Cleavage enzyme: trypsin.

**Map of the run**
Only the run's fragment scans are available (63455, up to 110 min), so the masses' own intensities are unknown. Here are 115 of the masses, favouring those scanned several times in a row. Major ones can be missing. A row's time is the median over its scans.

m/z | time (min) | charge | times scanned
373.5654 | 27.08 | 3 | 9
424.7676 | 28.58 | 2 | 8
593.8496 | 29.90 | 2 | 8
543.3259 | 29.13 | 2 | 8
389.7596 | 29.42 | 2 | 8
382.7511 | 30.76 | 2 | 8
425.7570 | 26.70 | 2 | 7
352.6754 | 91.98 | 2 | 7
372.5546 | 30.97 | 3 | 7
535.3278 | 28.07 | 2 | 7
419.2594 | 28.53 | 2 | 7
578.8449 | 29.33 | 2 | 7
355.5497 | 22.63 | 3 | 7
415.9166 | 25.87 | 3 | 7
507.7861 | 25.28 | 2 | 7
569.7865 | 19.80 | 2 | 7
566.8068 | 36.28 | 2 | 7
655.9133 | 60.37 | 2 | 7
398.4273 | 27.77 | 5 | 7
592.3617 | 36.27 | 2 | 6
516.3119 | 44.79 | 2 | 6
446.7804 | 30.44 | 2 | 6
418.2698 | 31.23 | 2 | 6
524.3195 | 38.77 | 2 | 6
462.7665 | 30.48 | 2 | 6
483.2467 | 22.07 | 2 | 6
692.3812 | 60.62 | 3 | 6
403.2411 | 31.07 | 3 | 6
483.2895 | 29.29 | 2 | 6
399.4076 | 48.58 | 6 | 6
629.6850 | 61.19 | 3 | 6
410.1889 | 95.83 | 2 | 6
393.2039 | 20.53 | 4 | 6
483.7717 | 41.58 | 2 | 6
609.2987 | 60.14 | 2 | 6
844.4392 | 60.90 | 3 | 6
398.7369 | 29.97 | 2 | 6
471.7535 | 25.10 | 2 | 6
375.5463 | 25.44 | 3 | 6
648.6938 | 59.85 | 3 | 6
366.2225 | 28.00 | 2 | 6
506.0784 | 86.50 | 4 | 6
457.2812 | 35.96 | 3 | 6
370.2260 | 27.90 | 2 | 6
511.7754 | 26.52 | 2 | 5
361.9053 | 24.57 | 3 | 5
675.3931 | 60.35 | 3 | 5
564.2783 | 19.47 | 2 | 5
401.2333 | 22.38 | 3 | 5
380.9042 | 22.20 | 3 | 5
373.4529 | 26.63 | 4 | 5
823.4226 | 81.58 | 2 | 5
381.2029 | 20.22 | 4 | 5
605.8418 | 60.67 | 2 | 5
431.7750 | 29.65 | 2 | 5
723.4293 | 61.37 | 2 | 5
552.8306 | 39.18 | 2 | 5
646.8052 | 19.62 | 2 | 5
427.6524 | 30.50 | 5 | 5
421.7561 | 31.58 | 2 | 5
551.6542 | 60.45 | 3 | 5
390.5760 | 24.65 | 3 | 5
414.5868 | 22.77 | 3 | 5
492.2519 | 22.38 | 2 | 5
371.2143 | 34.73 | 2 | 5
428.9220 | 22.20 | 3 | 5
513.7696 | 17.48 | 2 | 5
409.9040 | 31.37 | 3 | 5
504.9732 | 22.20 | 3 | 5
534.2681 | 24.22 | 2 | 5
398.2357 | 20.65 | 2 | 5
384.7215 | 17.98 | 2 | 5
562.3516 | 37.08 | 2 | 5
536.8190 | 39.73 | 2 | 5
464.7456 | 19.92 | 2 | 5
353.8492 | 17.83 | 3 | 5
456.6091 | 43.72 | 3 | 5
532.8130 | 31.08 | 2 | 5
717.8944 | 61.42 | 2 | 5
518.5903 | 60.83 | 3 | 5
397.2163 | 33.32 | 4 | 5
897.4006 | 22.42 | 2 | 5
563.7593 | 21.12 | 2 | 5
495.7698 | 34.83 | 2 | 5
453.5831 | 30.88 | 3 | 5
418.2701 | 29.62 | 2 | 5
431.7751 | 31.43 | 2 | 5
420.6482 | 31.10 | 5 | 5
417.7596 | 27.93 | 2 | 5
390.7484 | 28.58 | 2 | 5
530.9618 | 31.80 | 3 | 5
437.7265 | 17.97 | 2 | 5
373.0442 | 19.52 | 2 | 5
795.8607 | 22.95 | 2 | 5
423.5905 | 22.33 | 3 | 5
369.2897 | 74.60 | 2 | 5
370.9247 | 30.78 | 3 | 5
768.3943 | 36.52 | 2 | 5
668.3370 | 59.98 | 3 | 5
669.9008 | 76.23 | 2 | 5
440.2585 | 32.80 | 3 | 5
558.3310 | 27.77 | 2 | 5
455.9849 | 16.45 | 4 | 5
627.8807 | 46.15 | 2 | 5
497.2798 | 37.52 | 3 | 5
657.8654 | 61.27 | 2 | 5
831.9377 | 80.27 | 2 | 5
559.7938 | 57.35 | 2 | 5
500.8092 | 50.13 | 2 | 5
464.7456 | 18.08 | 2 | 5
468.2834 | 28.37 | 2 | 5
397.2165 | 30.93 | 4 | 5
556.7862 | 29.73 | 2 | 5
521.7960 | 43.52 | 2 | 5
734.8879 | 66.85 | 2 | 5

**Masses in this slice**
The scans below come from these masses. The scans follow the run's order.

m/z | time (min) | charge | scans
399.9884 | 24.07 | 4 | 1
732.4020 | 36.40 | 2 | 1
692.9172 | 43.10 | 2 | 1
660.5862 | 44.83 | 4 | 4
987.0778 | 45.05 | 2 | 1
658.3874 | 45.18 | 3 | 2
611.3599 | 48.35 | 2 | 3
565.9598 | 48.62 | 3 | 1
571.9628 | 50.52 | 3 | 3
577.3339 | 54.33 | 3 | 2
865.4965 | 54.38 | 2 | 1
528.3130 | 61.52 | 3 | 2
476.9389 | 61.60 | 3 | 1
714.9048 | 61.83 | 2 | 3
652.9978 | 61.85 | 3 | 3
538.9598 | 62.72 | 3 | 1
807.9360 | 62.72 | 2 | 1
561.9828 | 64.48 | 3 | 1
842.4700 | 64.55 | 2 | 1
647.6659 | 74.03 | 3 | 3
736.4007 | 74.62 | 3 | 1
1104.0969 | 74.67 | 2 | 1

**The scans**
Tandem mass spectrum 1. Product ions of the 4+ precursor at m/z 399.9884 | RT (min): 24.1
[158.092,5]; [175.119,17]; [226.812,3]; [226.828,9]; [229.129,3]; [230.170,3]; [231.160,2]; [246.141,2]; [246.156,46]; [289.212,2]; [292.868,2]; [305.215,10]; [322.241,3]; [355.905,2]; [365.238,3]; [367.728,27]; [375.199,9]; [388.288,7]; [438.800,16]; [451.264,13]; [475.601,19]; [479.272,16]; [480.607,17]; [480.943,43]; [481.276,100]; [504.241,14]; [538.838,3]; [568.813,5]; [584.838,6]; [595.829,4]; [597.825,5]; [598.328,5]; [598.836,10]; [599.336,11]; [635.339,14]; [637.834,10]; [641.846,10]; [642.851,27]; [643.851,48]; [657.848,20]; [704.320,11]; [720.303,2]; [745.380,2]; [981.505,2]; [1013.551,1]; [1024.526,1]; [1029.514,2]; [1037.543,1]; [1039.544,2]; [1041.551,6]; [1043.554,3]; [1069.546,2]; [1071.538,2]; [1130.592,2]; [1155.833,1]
Best match: [TMTpro]-RK[TMTpro]AEEEAR (prob. 99%)
Ions assigned:
246.156,y2
175.119,y1
438.800,b2-NH3 2+
504.241,y4
451.264,b6 3+
704.320,y6
305.215,whole tag
375.199,y3
568.813,y7 2+
158.092,y1-NH3
538.838,b4-NH3 2+
229.129,y2-NH3
365.238,b4 3+
231.160,b1 2+

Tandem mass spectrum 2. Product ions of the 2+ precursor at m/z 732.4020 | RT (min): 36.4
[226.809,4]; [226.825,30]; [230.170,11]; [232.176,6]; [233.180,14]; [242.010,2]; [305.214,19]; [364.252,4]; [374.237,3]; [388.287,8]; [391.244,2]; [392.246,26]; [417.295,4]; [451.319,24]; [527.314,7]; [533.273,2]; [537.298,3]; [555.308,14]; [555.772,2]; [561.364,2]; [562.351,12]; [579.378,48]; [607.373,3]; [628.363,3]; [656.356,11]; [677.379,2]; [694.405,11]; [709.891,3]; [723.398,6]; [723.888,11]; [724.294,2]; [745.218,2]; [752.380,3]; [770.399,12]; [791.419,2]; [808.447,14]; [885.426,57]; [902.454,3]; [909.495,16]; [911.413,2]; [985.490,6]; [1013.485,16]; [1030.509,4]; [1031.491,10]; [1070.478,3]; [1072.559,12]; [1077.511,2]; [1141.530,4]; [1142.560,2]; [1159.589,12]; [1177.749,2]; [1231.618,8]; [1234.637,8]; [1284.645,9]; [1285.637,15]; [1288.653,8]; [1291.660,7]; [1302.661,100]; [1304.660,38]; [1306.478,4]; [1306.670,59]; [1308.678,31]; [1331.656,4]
Best match: [TMTpro]-SYTNDQK[TMTpro] (prob. 99%)
Ions assigned:
885.426,b5
579.378,y2
392.246,b1
451.319,y1
305.214,whole tag
1013.485,b6
909.495,y5
808.447,y4
555.308,b2
1072.559,y6
562.351,y2-NH3
770.399,b4
656.356,b3
723.888,precursor-NH3 2+
694.405,y3
527.314,a2
723.398,precursor-H2O 2+
985.490,a6
364.252,a1
628.363,a3
537.298,b2-H2O
561.364,y2-H2O
791.419,y4-NH3
677.379,y3-NH3

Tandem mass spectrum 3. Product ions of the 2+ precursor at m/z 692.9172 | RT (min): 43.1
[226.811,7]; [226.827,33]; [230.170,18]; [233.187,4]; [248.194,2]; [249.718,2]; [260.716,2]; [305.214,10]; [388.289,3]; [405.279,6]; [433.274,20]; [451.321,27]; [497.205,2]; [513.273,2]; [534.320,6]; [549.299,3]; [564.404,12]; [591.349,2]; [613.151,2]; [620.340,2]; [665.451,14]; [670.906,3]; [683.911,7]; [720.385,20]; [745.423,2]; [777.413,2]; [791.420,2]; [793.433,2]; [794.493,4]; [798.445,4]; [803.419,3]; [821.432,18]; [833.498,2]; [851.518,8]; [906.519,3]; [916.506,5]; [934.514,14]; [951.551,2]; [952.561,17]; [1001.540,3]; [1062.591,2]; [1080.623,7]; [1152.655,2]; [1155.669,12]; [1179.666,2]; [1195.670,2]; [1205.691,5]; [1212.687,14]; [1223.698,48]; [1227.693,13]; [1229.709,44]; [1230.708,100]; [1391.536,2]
Best match: [TMTpro]-QTGETLK[TMTpro] (prob. 99%)
Ions assigned:
451.321,y1
433.274,b1
720.385,b4
821.432,b5
952.561,y6
934.514,b6
665.451,y3
564.404,y2
305.214,whole tag
851.518,y5
683.911,precursor-H2O 2+
534.320,b2
405.279,a1
916.506,b6-H2O
794.493,y4
803.419,b5-H2O
906.519,a6
793.433,a5
833.498,y5-H2O
591.349,b3

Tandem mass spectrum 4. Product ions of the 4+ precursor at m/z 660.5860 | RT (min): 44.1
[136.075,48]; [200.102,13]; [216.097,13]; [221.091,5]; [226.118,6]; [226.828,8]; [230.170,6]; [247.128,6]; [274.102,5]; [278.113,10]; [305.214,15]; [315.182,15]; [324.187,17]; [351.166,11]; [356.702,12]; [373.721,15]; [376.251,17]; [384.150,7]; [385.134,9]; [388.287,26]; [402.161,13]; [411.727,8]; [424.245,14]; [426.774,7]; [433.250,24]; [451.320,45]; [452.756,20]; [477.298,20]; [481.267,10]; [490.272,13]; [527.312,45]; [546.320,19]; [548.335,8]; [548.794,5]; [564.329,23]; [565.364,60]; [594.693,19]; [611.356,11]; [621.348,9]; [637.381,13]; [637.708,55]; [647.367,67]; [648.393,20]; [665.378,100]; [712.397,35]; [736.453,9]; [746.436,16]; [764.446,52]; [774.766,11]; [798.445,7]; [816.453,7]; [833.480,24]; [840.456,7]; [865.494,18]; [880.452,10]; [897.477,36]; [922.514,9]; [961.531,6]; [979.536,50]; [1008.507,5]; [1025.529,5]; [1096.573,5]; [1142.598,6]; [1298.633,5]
Best match: unidentified

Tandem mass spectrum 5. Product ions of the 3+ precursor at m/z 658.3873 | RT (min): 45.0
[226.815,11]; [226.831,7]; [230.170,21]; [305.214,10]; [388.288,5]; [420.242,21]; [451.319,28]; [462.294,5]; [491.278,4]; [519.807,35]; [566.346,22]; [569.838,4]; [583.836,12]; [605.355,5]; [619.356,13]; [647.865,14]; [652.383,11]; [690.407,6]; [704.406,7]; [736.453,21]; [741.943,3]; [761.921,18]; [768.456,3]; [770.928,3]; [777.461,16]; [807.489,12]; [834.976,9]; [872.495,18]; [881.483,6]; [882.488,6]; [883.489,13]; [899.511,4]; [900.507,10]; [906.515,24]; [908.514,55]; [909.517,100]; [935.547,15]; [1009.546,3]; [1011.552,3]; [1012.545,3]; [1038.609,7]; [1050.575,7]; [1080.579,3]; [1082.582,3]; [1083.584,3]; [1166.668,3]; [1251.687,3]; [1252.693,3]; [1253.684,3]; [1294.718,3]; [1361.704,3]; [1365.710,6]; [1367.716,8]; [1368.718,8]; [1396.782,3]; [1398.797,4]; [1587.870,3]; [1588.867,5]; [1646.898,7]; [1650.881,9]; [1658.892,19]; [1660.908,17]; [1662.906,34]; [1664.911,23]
Best match: [TMTpro]-DAK[TMTpro]DQAGIDK[TMTpro] (prob. 99%)
Ions assigned:
519.807,b4 2+
451.319,y1
566.346,y2
736.453,y4
420.242,b1
761.921,b9 2+
777.461,y9 2+
935.547,y6
647.865,b7 2+
619.356,b6 2+
807.489,y5
583.836,b5 2+
652.383,precursor-H2O 3+
305.214,whole tag
704.406,b8 2+
1050.575,y7
1038.609,b4
462.294,b3 2+
491.278,b2
741.943,y8 2+
1166.668,b5
768.456,y9-H2O 2+
1294.718,b7

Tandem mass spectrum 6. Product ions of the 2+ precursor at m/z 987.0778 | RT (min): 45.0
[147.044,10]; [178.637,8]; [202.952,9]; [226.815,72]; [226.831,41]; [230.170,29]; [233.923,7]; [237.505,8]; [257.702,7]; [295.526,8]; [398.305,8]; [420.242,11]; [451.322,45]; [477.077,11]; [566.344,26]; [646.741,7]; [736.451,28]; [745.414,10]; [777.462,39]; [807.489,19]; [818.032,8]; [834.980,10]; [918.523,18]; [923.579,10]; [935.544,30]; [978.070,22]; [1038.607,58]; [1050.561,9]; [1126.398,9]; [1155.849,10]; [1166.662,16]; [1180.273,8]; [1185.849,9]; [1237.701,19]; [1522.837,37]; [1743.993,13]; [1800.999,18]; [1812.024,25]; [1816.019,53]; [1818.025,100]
The same neutral mass as scan 5, at another charge and at about the same time. Recurring here: that scan's b5, y1, y2, y4, y5, y6, y7 and y9 2+.
Best match: [TMTpro]-DAK[TMTpro]DQAGIDK[TMTpro] (prob. 99%)
Ions assigned:
1038.607,b4
451.322,y1
777.462,y9 2+
1522.837,b9
935.544,y6
736.451,y4
566.344,y2
978.070,precursor-H2O 2+
1237.701,b6
807.489,y5
918.523,y6-NH3
1166.662,b5
420.242,b1
923.579,b3
1050.561,y7

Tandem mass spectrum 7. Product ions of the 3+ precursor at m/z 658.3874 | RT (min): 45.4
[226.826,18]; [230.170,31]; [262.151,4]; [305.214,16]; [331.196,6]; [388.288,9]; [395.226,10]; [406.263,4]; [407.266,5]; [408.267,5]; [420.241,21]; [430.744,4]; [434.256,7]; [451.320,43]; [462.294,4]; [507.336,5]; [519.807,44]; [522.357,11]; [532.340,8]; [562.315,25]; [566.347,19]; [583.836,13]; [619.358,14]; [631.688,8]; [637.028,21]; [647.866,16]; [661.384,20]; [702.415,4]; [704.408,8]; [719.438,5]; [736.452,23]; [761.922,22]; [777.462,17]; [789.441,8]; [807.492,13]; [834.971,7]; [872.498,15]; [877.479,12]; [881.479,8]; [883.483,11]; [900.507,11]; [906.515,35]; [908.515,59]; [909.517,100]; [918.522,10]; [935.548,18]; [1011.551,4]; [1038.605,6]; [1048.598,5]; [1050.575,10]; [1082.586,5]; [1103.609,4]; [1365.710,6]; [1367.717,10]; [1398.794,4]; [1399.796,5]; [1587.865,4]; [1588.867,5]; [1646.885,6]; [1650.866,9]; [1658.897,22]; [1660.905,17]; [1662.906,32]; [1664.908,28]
The same precursor as scan 5 and at about the same time. Recurring here: that scan's b9 2+, y1, y2, y4, y5, y6, y7 and y9 2+.
Best match: [TMTpro]-DAK[TMTpro]DQAGIDK[TMTpro] (prob. 99%)
Ions assigned:
519.807,b4 2+
451.320,y1
736.452,y4
761.922,b9 2+
420.241,b1
566.347,y2
935.548,y6
777.462,y9 2+
305.214,whole tag
647.866,b7 2+
619.358,b6 2+
583.836,b5 2+
807.492,y5
918.522,y6-NH3
1050.575,y7
704.408,b8 2+
1038.605,b4
462.294,b3 2+

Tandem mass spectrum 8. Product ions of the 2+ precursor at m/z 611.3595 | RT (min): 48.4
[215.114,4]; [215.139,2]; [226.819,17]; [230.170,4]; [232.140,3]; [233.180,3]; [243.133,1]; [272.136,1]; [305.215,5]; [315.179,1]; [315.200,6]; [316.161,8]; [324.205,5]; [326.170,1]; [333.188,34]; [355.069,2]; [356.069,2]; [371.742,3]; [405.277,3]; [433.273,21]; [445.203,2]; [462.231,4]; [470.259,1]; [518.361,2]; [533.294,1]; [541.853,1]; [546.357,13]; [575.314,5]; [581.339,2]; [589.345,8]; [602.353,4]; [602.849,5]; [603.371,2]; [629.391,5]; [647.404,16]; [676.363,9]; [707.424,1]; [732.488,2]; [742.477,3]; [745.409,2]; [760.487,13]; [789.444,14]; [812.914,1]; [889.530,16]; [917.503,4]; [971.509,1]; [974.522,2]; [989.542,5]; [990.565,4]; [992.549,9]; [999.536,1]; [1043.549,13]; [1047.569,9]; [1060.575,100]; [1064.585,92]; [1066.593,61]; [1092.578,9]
Best match: [TMTpro]-QITIETGR (prob. 99%)
Ions assigned:
333.188,y3
433.273,b1
647.404,b3
889.530,b5
789.444,y7
760.487,b4
546.357,b2
676.363,y6
316.161,y3-NH3
575.314,y5
602.849,precursor-NH3 2+
629.391,b3-H2O
305.215,whole tag
462.231,y4
602.353,precursor-H2O 2+
215.114,y2-NH3
232.140,y2
405.277,a1
742.477,b4-H2O
732.488,a4
518.361,a2
445.203,y4-NH3
315.179,y3-H2O

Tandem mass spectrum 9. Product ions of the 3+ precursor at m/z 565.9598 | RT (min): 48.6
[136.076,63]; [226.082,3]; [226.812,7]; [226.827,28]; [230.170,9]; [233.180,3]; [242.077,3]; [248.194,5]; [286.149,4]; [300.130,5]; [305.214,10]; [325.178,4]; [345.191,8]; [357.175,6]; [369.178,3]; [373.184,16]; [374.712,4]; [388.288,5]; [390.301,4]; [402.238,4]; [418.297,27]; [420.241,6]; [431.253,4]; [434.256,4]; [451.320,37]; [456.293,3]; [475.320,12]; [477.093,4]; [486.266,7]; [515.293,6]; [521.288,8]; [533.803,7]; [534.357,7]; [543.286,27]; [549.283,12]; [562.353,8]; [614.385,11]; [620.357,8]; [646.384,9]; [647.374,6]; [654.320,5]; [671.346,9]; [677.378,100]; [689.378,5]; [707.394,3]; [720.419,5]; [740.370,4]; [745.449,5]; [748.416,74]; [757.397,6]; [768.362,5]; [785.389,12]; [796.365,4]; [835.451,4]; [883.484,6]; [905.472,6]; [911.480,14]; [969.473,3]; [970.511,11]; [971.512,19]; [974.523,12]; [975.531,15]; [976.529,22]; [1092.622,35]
Best match: [TMTpro]-IGSDAYNQGLSE[Dehydrated]R (prob. 60%) or [TMTpro]-IGSDAYNQGLS[Dehydrated]ER (prob. 25%)
Ions assigned (top candidate):
677.378,b4
748.416,b5
136.076,imm. Y
418.297,b1
543.286,y5
373.184,y3
911.480,b6
785.389,y7
475.320,b2
305.214,whole tag
671.346,y6
562.353,b3
486.266,y4
534.357,a3
883.484,a6
654.320,y6-NH3
720.419,a5
768.362,y7-NH3
300.130,internal NQG
390.301,a1
286.149,y2
369.178,internal GLSE[Dehydrated]

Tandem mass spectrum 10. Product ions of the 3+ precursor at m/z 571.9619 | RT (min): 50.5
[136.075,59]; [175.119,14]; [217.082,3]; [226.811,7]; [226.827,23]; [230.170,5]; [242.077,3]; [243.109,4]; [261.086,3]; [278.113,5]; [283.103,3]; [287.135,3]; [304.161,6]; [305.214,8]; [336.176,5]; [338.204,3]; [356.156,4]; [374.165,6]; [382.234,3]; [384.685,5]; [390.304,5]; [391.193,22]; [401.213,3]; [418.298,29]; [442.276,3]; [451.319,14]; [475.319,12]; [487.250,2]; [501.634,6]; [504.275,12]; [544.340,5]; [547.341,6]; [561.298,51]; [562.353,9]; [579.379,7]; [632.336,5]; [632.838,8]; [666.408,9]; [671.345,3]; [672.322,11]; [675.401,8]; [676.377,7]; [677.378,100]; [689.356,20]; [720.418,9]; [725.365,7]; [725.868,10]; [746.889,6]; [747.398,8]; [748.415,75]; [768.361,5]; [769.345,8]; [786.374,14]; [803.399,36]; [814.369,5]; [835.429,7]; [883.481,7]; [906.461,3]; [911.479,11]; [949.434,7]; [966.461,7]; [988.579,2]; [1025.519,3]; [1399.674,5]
Best match: [TMTpro]-IGSDAYNQGLSER (prob. 99%)
Ions assigned:
677.378,b4
748.415,b5
136.075,imm. Y
561.298,y5
803.399,y7
418.298,b1
391.193,y3
689.356,y6
175.119,y1
786.374,y7-NH3
475.319,b2
504.275,y4
911.479,b6
562.353,b3
720.418,a5
305.214,whole tag
966.461,y8
949.434,y8-NH3
883.481,a6
374.165,y3-NH3
304.161,y2
544.340,b3-H2O
390.304,a1
278.113,internal YN
336.176,y6-H2O 2+
243.109,internal NQ
671.345,y6-H2O
1025.519,b7
287.135,y2-NH3
217.082,internal SE
487.250,y4-NH3

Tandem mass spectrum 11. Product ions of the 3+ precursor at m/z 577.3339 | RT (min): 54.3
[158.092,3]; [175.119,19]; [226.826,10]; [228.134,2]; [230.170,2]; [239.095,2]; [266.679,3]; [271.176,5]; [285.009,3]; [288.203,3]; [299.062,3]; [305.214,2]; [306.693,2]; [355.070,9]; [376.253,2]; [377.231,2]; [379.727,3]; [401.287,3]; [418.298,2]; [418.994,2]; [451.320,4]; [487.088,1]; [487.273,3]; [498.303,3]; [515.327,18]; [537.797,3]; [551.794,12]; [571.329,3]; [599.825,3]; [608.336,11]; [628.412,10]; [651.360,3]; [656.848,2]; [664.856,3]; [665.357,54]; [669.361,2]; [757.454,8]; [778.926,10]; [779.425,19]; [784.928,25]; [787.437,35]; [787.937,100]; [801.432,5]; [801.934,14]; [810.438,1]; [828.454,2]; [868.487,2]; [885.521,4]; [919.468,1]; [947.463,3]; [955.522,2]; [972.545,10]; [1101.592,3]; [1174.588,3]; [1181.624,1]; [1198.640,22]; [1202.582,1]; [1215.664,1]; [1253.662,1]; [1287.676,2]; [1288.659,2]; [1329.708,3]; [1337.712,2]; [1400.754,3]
Best match: [TMTpro]-ARPESQELNILR (prob. 99%)
Ions assigned:
665.357,b9 2+
1198.640,y10
175.119,y1
515.327,y4
551.794,b7 2+
608.336,b8 2+
972.545,y8
628.412,y5
757.454,y6
271.176,y2-NH3
885.521,y7
266.679,b2 2+
571.329,precursor-H2O 3+
379.727,b4 2+
498.303,y4-NH3
487.273,b6 2+
401.287,y3
1329.708,b9
599.825,y10 2+
288.203,y2
158.092,y1-NH3
1101.592,y9
306.693,b3-NH3 2+
656.848,b9-NH3 2+
376.253,b1
305.214,whole tag
868.487,y7-NH3
955.522,b6-H2O
828.454,b5-NH3
228.134,internal LN
669.361,y11-NH3 2+
1337.712,y11-NH3
1181.624,y10-NH3
1215.664,b8

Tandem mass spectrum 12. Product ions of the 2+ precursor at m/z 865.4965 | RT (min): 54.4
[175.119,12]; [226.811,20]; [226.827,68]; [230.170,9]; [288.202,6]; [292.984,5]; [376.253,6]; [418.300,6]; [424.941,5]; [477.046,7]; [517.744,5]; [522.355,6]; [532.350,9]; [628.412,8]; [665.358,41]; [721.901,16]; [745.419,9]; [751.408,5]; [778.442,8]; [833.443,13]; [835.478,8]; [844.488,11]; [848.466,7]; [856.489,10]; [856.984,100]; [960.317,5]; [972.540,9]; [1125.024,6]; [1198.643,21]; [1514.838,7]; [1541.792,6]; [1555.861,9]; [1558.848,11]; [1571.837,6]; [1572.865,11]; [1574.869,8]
The same neutral mass as scan 11, at another charge and at about the same time. The peaks in common include scan 11's b1, b9 2+, y1, y2, y5, y8 and y10.
Best match: [TMTpro]-ARPESQELNILR (prob. 99%)
Ions assigned:
856.984,precursor-NH3 2+
665.358,b9 2+
1198.643,y10
721.901,b10 2+
175.119,y1
856.489,precursor-H2O 2+
1555.861,b11
972.540,y8
532.350,b2
628.412,y5
778.442,b11 2+
288.202,y2
376.253,b1

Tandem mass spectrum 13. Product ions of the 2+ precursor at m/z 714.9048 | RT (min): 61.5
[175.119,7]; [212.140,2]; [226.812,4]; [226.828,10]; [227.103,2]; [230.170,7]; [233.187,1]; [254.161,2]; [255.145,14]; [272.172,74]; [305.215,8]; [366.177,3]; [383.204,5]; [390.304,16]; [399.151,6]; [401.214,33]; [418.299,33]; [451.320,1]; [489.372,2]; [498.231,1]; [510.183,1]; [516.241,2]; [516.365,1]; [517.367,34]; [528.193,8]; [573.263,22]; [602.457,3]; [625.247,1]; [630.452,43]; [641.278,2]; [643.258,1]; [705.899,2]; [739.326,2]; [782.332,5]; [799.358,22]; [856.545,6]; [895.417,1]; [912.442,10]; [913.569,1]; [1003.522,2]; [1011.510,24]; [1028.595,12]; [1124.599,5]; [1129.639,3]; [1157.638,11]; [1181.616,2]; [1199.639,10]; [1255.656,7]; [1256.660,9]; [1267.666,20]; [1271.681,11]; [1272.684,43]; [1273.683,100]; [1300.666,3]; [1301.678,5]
Best match: [TMTpro]-IVLPEGDEPR (prob. 99%)
Ions assigned:
272.172,y2
630.452,b3
517.367,b2
401.214,y3
418.299,b1
1011.510,y9
573.263,y5
799.358,y7
390.304,a1
255.145,y2-NH3
1028.595,b7
1157.638,b8
912.442,y8
305.215,whole tag
528.193,internal PEGDE
175.119,y1
856.545,b5
399.151,internal PEGD
782.332,y7-NH3
383.204,y3-H2O
1129.639,a8
602.457,a3
705.899,precursor-H2O 2+
489.372,a2
254.161,y2-H2O
227.103,internal PE
516.241,y4
498.231,y4-H2O
895.417,y8-NH3
625.247,internal PEGDEP
913.569,b6

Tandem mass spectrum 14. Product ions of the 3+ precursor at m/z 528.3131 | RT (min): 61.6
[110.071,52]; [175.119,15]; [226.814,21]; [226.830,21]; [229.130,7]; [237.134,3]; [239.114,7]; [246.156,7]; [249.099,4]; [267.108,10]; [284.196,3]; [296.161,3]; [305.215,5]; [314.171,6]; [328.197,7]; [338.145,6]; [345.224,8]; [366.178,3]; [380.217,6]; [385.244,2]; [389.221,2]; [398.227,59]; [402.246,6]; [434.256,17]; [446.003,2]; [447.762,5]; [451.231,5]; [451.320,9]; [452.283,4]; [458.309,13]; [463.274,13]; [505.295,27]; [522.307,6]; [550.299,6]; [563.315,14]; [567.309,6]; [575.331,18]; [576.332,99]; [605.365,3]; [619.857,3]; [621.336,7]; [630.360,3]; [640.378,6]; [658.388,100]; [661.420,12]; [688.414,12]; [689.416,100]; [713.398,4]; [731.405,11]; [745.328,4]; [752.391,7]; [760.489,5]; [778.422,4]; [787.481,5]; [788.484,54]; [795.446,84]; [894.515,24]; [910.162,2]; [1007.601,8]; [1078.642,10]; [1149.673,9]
Best match: [TMTpro]-EAALVHEALVAR (prob. 99%)
Ions assigned:
658.388,y6
689.416,b4
576.332,b3
795.446,y7
398.227,y7 2+
788.484,b5
110.071,imm. H
505.295,b2
894.515,y8
434.256,b1
175.119,y1
563.315,b8 2+
463.274,b6 2+
458.309,y4
661.420,a4
267.108,internal HE
1078.642,y10
1149.673,y11
1007.601,y9
345.224,y3
239.114,internal HE-CO
229.130,y2-NH3
246.156,y2
328.197,y3-NH3
522.307,precursor-H2O 3+
640.378,y6-H2O
314.171,internal EAL
338.145,internal HEA
451.231,internal HEAL
447.762,y8 2+
305.215,whole tag
760.489,a5
778.422,y7-NH3
249.099,internal HE-H2O
619.857,b9 2+
237.134,internal VH
284.196,internal ALV
296.161,internal EAL-H2O
366.178,internal VHE
389.221,y7-H2O 2+
Probable second peptide in the scan: [TMTpro]-FDQGVTIDQVR, charge 3, m/z 527.96; its peaks: y3 402.246, b2 567.309, y5 630.360, y6 731.405, b4 752.391

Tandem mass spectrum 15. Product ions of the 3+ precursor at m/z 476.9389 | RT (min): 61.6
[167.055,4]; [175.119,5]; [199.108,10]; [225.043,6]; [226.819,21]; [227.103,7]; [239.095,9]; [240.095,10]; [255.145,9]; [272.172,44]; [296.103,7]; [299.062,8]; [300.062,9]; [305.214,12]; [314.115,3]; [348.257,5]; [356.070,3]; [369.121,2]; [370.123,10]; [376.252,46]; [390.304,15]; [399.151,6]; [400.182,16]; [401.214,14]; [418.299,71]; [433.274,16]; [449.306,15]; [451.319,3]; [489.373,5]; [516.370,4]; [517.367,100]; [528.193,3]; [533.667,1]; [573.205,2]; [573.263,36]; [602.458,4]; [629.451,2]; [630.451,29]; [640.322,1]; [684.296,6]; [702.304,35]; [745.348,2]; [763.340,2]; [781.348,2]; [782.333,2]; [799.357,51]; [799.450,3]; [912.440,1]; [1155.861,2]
The same neutral mass as scan 13, at another charge and at about the same time. The peaks in common include scan 13's b2, b3, y1, y2, y3, y5, y7 and y8.
Best match: [TMTpro]-IVLPEGDEPR (prob. 99%)
Ions assigned:
517.367,b2
418.299,b1
799.357,y7
272.172,y2
573.263,y5
702.304,y6
630.451,b3
400.182,y7 2+
390.304,a1
401.214,y3
305.214,whole tag
199.108,internal PE-CO
255.145,y2-NH3
227.103,internal PE
684.296,y6-H2O
399.151,internal PEGD
489.373,a2
175.119,y1
602.458,a3
528.193,internal PEGDE
782.333,y7-NH3
781.348,y7-H2O
912.440,y8

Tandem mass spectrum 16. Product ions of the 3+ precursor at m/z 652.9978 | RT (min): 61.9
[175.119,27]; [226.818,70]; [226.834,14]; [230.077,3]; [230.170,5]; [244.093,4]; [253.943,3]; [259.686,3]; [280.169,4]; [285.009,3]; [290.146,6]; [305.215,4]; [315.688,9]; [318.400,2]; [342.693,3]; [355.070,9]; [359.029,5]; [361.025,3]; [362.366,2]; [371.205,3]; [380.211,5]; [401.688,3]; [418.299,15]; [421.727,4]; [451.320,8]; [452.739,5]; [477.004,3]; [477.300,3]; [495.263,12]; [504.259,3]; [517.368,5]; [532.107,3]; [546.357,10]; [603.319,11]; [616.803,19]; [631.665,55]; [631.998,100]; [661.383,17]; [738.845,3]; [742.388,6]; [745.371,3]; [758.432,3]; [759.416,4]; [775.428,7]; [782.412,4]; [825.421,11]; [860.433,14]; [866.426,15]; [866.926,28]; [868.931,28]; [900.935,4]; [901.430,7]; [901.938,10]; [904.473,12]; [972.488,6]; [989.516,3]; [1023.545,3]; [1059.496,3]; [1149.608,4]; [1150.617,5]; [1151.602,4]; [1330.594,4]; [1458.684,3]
Best match: [TMTpro]-LQDNEFM[Oxidation]EALRDR (prob. 99%)
Ions assigned:
631.998,precursor-CH4SO 3+ 13C
631.665,precursor-CH4SO 3+
175.119,y1
661.383,b3
418.299,b1
904.473,b5
825.421,b11-H2O 2+
546.357,b2
315.688,y5 2+
775.428,b4
290.146,y2
742.388,y6-NH3
380.211,y6 2+
305.215,whole tag
759.416,y6
280.169,y4 2+
989.516,y8-CH4SO
371.205,y6-H2O 2+

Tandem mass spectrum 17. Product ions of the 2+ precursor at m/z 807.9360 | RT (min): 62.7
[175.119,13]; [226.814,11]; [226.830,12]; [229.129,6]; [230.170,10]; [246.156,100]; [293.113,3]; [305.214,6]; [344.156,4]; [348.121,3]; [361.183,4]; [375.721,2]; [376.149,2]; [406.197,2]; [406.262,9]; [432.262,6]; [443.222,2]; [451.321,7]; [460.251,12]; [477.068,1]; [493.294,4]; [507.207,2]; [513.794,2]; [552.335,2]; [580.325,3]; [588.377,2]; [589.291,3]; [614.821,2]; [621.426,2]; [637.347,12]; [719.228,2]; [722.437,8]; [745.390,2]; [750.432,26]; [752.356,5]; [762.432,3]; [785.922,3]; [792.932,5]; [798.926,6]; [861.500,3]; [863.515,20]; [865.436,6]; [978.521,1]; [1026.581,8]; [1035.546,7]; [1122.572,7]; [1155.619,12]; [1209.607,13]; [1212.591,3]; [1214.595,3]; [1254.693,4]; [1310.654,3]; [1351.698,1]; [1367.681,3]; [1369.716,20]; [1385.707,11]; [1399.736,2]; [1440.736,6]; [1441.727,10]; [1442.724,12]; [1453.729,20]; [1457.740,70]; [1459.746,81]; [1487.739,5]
Best match: [TMTpro]-TSSGILYEVDAR (prob. 99%)
Ions assigned:
246.156,y2
750.432,b5
1369.716,b10
863.515,b6
1209.607,y11
175.119,y1
1155.619,b8
637.347,b4
460.251,y4
406.262,b1
1026.581,b7
722.437,a5
1035.546,y9
1122.572,y10
865.436,y7
798.926,precursor-H2O 2+
305.214,whole tag
229.129,y2-NH3
752.356,y6
344.156,y3-NH3
361.183,y3
493.294,b2
1254.693,b9
580.325,b3
589.291,y5
293.113,internal YE
406.197,internal LYE
443.222,y4-NH3
552.335,a3
507.207,internal YEVD
1351.698,b10-H2O
978.521,y8

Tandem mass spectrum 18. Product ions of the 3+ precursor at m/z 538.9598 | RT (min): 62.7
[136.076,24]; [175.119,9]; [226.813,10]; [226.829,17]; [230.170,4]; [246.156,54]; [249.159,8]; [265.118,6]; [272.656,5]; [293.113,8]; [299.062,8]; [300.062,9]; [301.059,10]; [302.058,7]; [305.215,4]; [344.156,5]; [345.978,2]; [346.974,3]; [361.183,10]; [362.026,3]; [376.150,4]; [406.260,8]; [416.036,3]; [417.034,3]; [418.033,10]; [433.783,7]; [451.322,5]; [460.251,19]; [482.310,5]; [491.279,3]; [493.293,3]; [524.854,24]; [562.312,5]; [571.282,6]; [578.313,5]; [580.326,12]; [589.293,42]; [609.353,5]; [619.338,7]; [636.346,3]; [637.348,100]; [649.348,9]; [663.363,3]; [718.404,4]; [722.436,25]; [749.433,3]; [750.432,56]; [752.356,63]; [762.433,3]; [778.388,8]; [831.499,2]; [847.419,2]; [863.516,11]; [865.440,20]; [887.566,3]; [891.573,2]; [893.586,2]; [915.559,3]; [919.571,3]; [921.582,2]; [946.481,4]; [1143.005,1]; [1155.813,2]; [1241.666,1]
Same neutral mass as scan 17, in a different charge state and at about the same time. Shared peaks include scan 17's b6, y1, y2, y3, y4, y5, y6 and y7.
Best match: [TMTpro]-TSSGILYEVDAR (prob. 99%)
Ions assigned:
637.348,b4
752.356,y6
750.432,b5
246.156,y2
589.293,y5
722.436,a5
136.076,imm. Y
865.440,y7
460.251,y4
580.326,b3
863.516,b6
361.183,y3
175.119,y1
293.113,internal YE
406.260,b1
619.338,b4-H2O
265.118,internal YE-CO
571.282,y5-H2O
344.156,y3-NH3
562.312,b3-H2O
609.353,a4
305.215,whole tag
493.293,b2

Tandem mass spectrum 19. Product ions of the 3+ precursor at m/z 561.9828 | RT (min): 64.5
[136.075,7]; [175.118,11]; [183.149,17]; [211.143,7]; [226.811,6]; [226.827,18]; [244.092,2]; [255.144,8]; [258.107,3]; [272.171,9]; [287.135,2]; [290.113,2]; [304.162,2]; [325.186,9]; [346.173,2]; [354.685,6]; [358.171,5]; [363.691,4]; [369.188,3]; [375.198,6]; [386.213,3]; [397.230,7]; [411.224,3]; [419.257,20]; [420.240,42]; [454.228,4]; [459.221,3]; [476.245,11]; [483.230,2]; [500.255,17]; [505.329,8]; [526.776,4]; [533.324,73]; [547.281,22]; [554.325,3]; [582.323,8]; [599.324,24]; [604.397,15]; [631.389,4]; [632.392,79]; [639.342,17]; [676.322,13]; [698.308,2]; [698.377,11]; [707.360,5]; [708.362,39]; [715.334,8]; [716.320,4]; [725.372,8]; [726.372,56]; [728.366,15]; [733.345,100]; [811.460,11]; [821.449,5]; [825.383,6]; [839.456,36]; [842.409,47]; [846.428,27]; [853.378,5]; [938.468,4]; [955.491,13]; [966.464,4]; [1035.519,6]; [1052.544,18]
Best match: [TMTpro]-DLVPLNEVNNPR (prob. 99%)
Ions assigned:
632.392,b3
533.324,b2
842.409,y7
420.240,b1
599.324,y5
1052.544,y9
183.149,internal PL-CO
500.255,y4
728.366,y6
604.397,a3
955.491,y8
175.118,y1
325.186,internal PLN
272.171,y2
255.144,y2-NH3
505.329,a2
211.143,internal PL
825.383,y7-NH3
1035.519,y9-NH3
938.468,y8-NH3
526.776,y9 2+
454.228,internal PLNE
386.213,y3
369.188,y3-NH3
244.092,internal NE
483.230,y4-NH3
Probable second peptide in the scan: [TMTpro]-NYGSLIGEATAER, charge 3, m/z 562.30; its peaks: y2 304.162, y3 375.198, y4 476.245, y5 547.281, b3 639.342, y6 676.322, b4 726.372, y7 733.345, b5 839.456, y8 846.428

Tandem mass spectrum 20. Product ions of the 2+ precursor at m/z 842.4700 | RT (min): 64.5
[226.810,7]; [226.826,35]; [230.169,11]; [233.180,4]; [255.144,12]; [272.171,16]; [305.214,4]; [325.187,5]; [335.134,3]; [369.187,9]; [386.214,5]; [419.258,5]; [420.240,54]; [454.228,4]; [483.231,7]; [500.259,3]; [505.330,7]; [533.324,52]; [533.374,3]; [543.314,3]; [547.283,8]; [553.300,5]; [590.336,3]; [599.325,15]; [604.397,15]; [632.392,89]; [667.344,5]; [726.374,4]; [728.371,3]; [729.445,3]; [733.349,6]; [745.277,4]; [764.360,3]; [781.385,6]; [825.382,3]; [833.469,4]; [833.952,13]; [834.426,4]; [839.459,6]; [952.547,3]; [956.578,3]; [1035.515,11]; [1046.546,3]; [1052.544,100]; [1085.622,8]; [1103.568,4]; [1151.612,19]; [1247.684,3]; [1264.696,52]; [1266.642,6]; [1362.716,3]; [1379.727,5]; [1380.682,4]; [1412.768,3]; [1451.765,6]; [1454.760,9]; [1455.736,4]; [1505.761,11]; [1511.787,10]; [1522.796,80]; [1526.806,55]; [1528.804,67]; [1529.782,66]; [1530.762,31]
Same neutral mass as scan 19, in a different charge state and at about the same time. The peaks in common include scan 19's b2, b3, y2, y3, y4, y5, y6 and y9.
Best match: [TMTpro]-DLVPLNEVNNPR (prob. 99%)
Ions assigned:
1052.544,y9
632.392,b3
420.240,b1
1264.696,y11
533.324,b2
1151.612,y10
272.171,y2
604.397,a3
599.325,y5
833.952,precursor-NH3 2+
255.144,y2-NH3
1035.515,y9-NH3
369.187,y3-NH3
1085.622,b7
505.330,a2
483.231,y4-NH3
553.300,internal PLNEV
325.187,internal PLN
667.344,internal PLNEVN
386.214,y3
454.228,internal PLNE
305.214,whole tag
833.469,precursor-H2O 2+
825.382,y7-NH3
728.371,y6
956.578,b6
1412.768,b10
500.259,y4
729.445,b4

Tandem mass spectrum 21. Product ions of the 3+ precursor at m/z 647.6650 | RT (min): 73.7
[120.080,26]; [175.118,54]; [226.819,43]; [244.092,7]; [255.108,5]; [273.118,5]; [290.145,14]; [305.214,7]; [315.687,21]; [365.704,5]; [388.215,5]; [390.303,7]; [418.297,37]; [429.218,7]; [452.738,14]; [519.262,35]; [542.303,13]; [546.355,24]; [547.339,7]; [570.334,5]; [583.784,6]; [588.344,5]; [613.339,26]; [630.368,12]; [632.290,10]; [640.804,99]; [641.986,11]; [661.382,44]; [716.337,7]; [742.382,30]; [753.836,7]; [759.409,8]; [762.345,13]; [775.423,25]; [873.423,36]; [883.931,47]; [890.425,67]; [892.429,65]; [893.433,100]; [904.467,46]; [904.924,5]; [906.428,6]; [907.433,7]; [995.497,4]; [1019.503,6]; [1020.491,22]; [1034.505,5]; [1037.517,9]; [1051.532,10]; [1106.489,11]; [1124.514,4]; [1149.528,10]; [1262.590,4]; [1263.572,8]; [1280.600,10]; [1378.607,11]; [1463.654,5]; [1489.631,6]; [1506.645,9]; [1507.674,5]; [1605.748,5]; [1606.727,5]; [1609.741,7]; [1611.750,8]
Compared with scan 16, this peptide measures about 16.00 Da lighter. The peaks in common include scan 16's b2, b3, b4, b5, y1, y2, y5 2+ and y6.
Best match: [TMTpro]-LQDNEFMEALRDR (prob. 99%)
Ions assigned:
640.804,y10 2+
175.118,y1
883.931,b12 2+
904.467,b5
661.382,b3
418.297,b1
873.423,y7-NH3
519.262,y8 2+
742.382,y6-NH3
613.339,y5-NH3
120.080,imm. F
775.423,b4
546.355,b2
1020.491,y8-NH3
315.687,y5 2+
290.145,y2
542.303,y4-NH3
762.345,y12 2+
630.368,y5
641.986,precursor-NH3 3+
1378.607,y11-NH3
1149.528,y9-NH3
632.290,y10-NH3 2+
1280.600,y10
1051.532,b6
1037.517,y8
1263.572,y10-NH3
759.409,y6
753.836,y12-NH3 2+
390.303,a1
429.218,y3-NH3
244.092,internal QD
305.214,whole tag
583.784,y9 2+
1019.503,y8-H2O
1034.505,b6-NH3
273.118,y2-NH3
1262.590,y10-H2O

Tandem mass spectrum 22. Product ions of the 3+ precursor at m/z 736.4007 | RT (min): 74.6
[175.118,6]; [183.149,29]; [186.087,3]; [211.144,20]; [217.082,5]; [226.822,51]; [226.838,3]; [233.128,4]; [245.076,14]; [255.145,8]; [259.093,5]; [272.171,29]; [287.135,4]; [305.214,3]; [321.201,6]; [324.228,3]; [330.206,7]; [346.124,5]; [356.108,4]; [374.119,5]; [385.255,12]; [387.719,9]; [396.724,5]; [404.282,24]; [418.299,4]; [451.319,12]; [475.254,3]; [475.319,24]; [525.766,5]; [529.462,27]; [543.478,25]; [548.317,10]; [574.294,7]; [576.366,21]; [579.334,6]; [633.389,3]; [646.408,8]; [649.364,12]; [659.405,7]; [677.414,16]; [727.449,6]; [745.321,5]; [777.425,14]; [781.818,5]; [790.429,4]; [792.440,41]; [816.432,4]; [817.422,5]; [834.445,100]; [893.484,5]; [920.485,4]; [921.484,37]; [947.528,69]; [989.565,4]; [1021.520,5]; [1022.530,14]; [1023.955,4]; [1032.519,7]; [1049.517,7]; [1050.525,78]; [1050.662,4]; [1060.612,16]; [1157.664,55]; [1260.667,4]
Best match: [TMTpro]-VATTDEEPILGQTYLPR (prob. 99%)
Ions assigned:
834.445,y7
1050.525,b7
947.528,y8
1157.664,y10
792.440,b5
921.484,b6
183.149,internal PI-CO
272.171,y2
475.319,b2
404.282,b1
576.366,b3
211.144,internal PI
1060.612,y9
677.414,b4
1022.530,a7
777.425,y6
245.076,internal DE
649.364,y5
385.255,y3
548.317,y4
255.145,y2-NH3
659.405,b4-H2O
1032.519,b7-H2O
175.118,y1
579.334,y10 2+
893.484,a6
817.422,y7-NH3
259.093,internal EE
217.082,internal TD
346.124,internal TDE
374.119,internal DEE
287.135,internal GQT
1260.667,b9
356.108,internal DEE-H2O
305.214,whole tag
324.228,internal PIL
475.254,internal TYLP
186.087,internal GQ

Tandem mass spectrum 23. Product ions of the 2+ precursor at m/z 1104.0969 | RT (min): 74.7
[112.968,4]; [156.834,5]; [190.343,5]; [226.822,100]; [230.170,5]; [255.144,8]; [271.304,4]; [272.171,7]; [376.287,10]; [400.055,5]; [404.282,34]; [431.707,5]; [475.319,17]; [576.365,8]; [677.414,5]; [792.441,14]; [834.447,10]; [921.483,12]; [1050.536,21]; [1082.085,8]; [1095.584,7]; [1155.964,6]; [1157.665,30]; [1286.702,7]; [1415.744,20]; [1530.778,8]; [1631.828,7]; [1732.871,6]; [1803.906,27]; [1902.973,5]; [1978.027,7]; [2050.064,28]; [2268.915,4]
Same neutral mass as scan 22, at another charge and at about the same time. The peaks in common include scan 22's b2, b3, b4, b5, b6, y2, y7 and y10.
Best match: [TMTpro]-VATTDEEPILGQTYLPR (prob. 99%)
Ions assigned:
404.282,b1
1157.665,y10
1803.906,y16
1415.744,y12
475.319,b2
792.441,b5
921.483,b6
376.287,a1
834.447,y7
1530.778,y13
576.365,b3
255.144,y2-NH3
272.171,y2
1286.702,y11
1095.584,precursor-NH3 2+
1631.828,y14
1732.871,y15
677.414,b4

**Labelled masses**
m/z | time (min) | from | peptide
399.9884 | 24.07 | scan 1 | [TMTpro]-RK[TMTpro]AEEEAR
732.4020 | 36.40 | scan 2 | [TMTpro]-SYTNDQK[TMTpro]
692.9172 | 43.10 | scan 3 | [TMTpro]-QTGETLK[TMTpro]
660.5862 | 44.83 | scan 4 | no label
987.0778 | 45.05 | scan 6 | [TMTpro]-DAK[TMTpro]DQAGIDK[TMTpro]
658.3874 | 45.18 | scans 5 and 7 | [TMTpro]-DAK[TMTpro]DQAGIDK[TMTpro]
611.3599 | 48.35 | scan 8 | [TMTpro]-QITIETGR
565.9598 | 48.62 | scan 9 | [TMTpro]-IGSDAYNQGLSE[Dehydrated]R (site uncertain)
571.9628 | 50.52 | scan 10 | [TMTpro]-IGSDAYNQGLSER
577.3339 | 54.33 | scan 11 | [TMTpro]-ARPESQELNILR
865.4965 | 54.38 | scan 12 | [TMTpro]-ARPESQELNILR
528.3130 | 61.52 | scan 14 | [TMTpro]-EAALVHEALVAR
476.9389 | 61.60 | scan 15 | [TMTpro]-IVLPEGDEPR
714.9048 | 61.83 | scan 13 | [TMTpro]-IVLPEGDEPR
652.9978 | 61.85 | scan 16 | [TMTpro]-LQDNEFM[Oxidation]EALRDR
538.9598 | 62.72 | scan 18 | [TMTpro]-TSSGILYEVDAR
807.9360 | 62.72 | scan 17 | [TMTpro]-TSSGILYEVDAR
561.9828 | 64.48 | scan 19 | [TMTpro]-DLVPLNEVNNPR
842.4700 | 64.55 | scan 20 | [TMTpro]-DLVPLNEVNNPR
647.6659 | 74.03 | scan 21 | [TMTpro]-LQDNEFMEALRDR
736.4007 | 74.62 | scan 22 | [TMTpro]-VATTDEEPILGQTYLPR
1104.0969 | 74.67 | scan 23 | [TMTpro]-VATTDEEPILGQTYLPR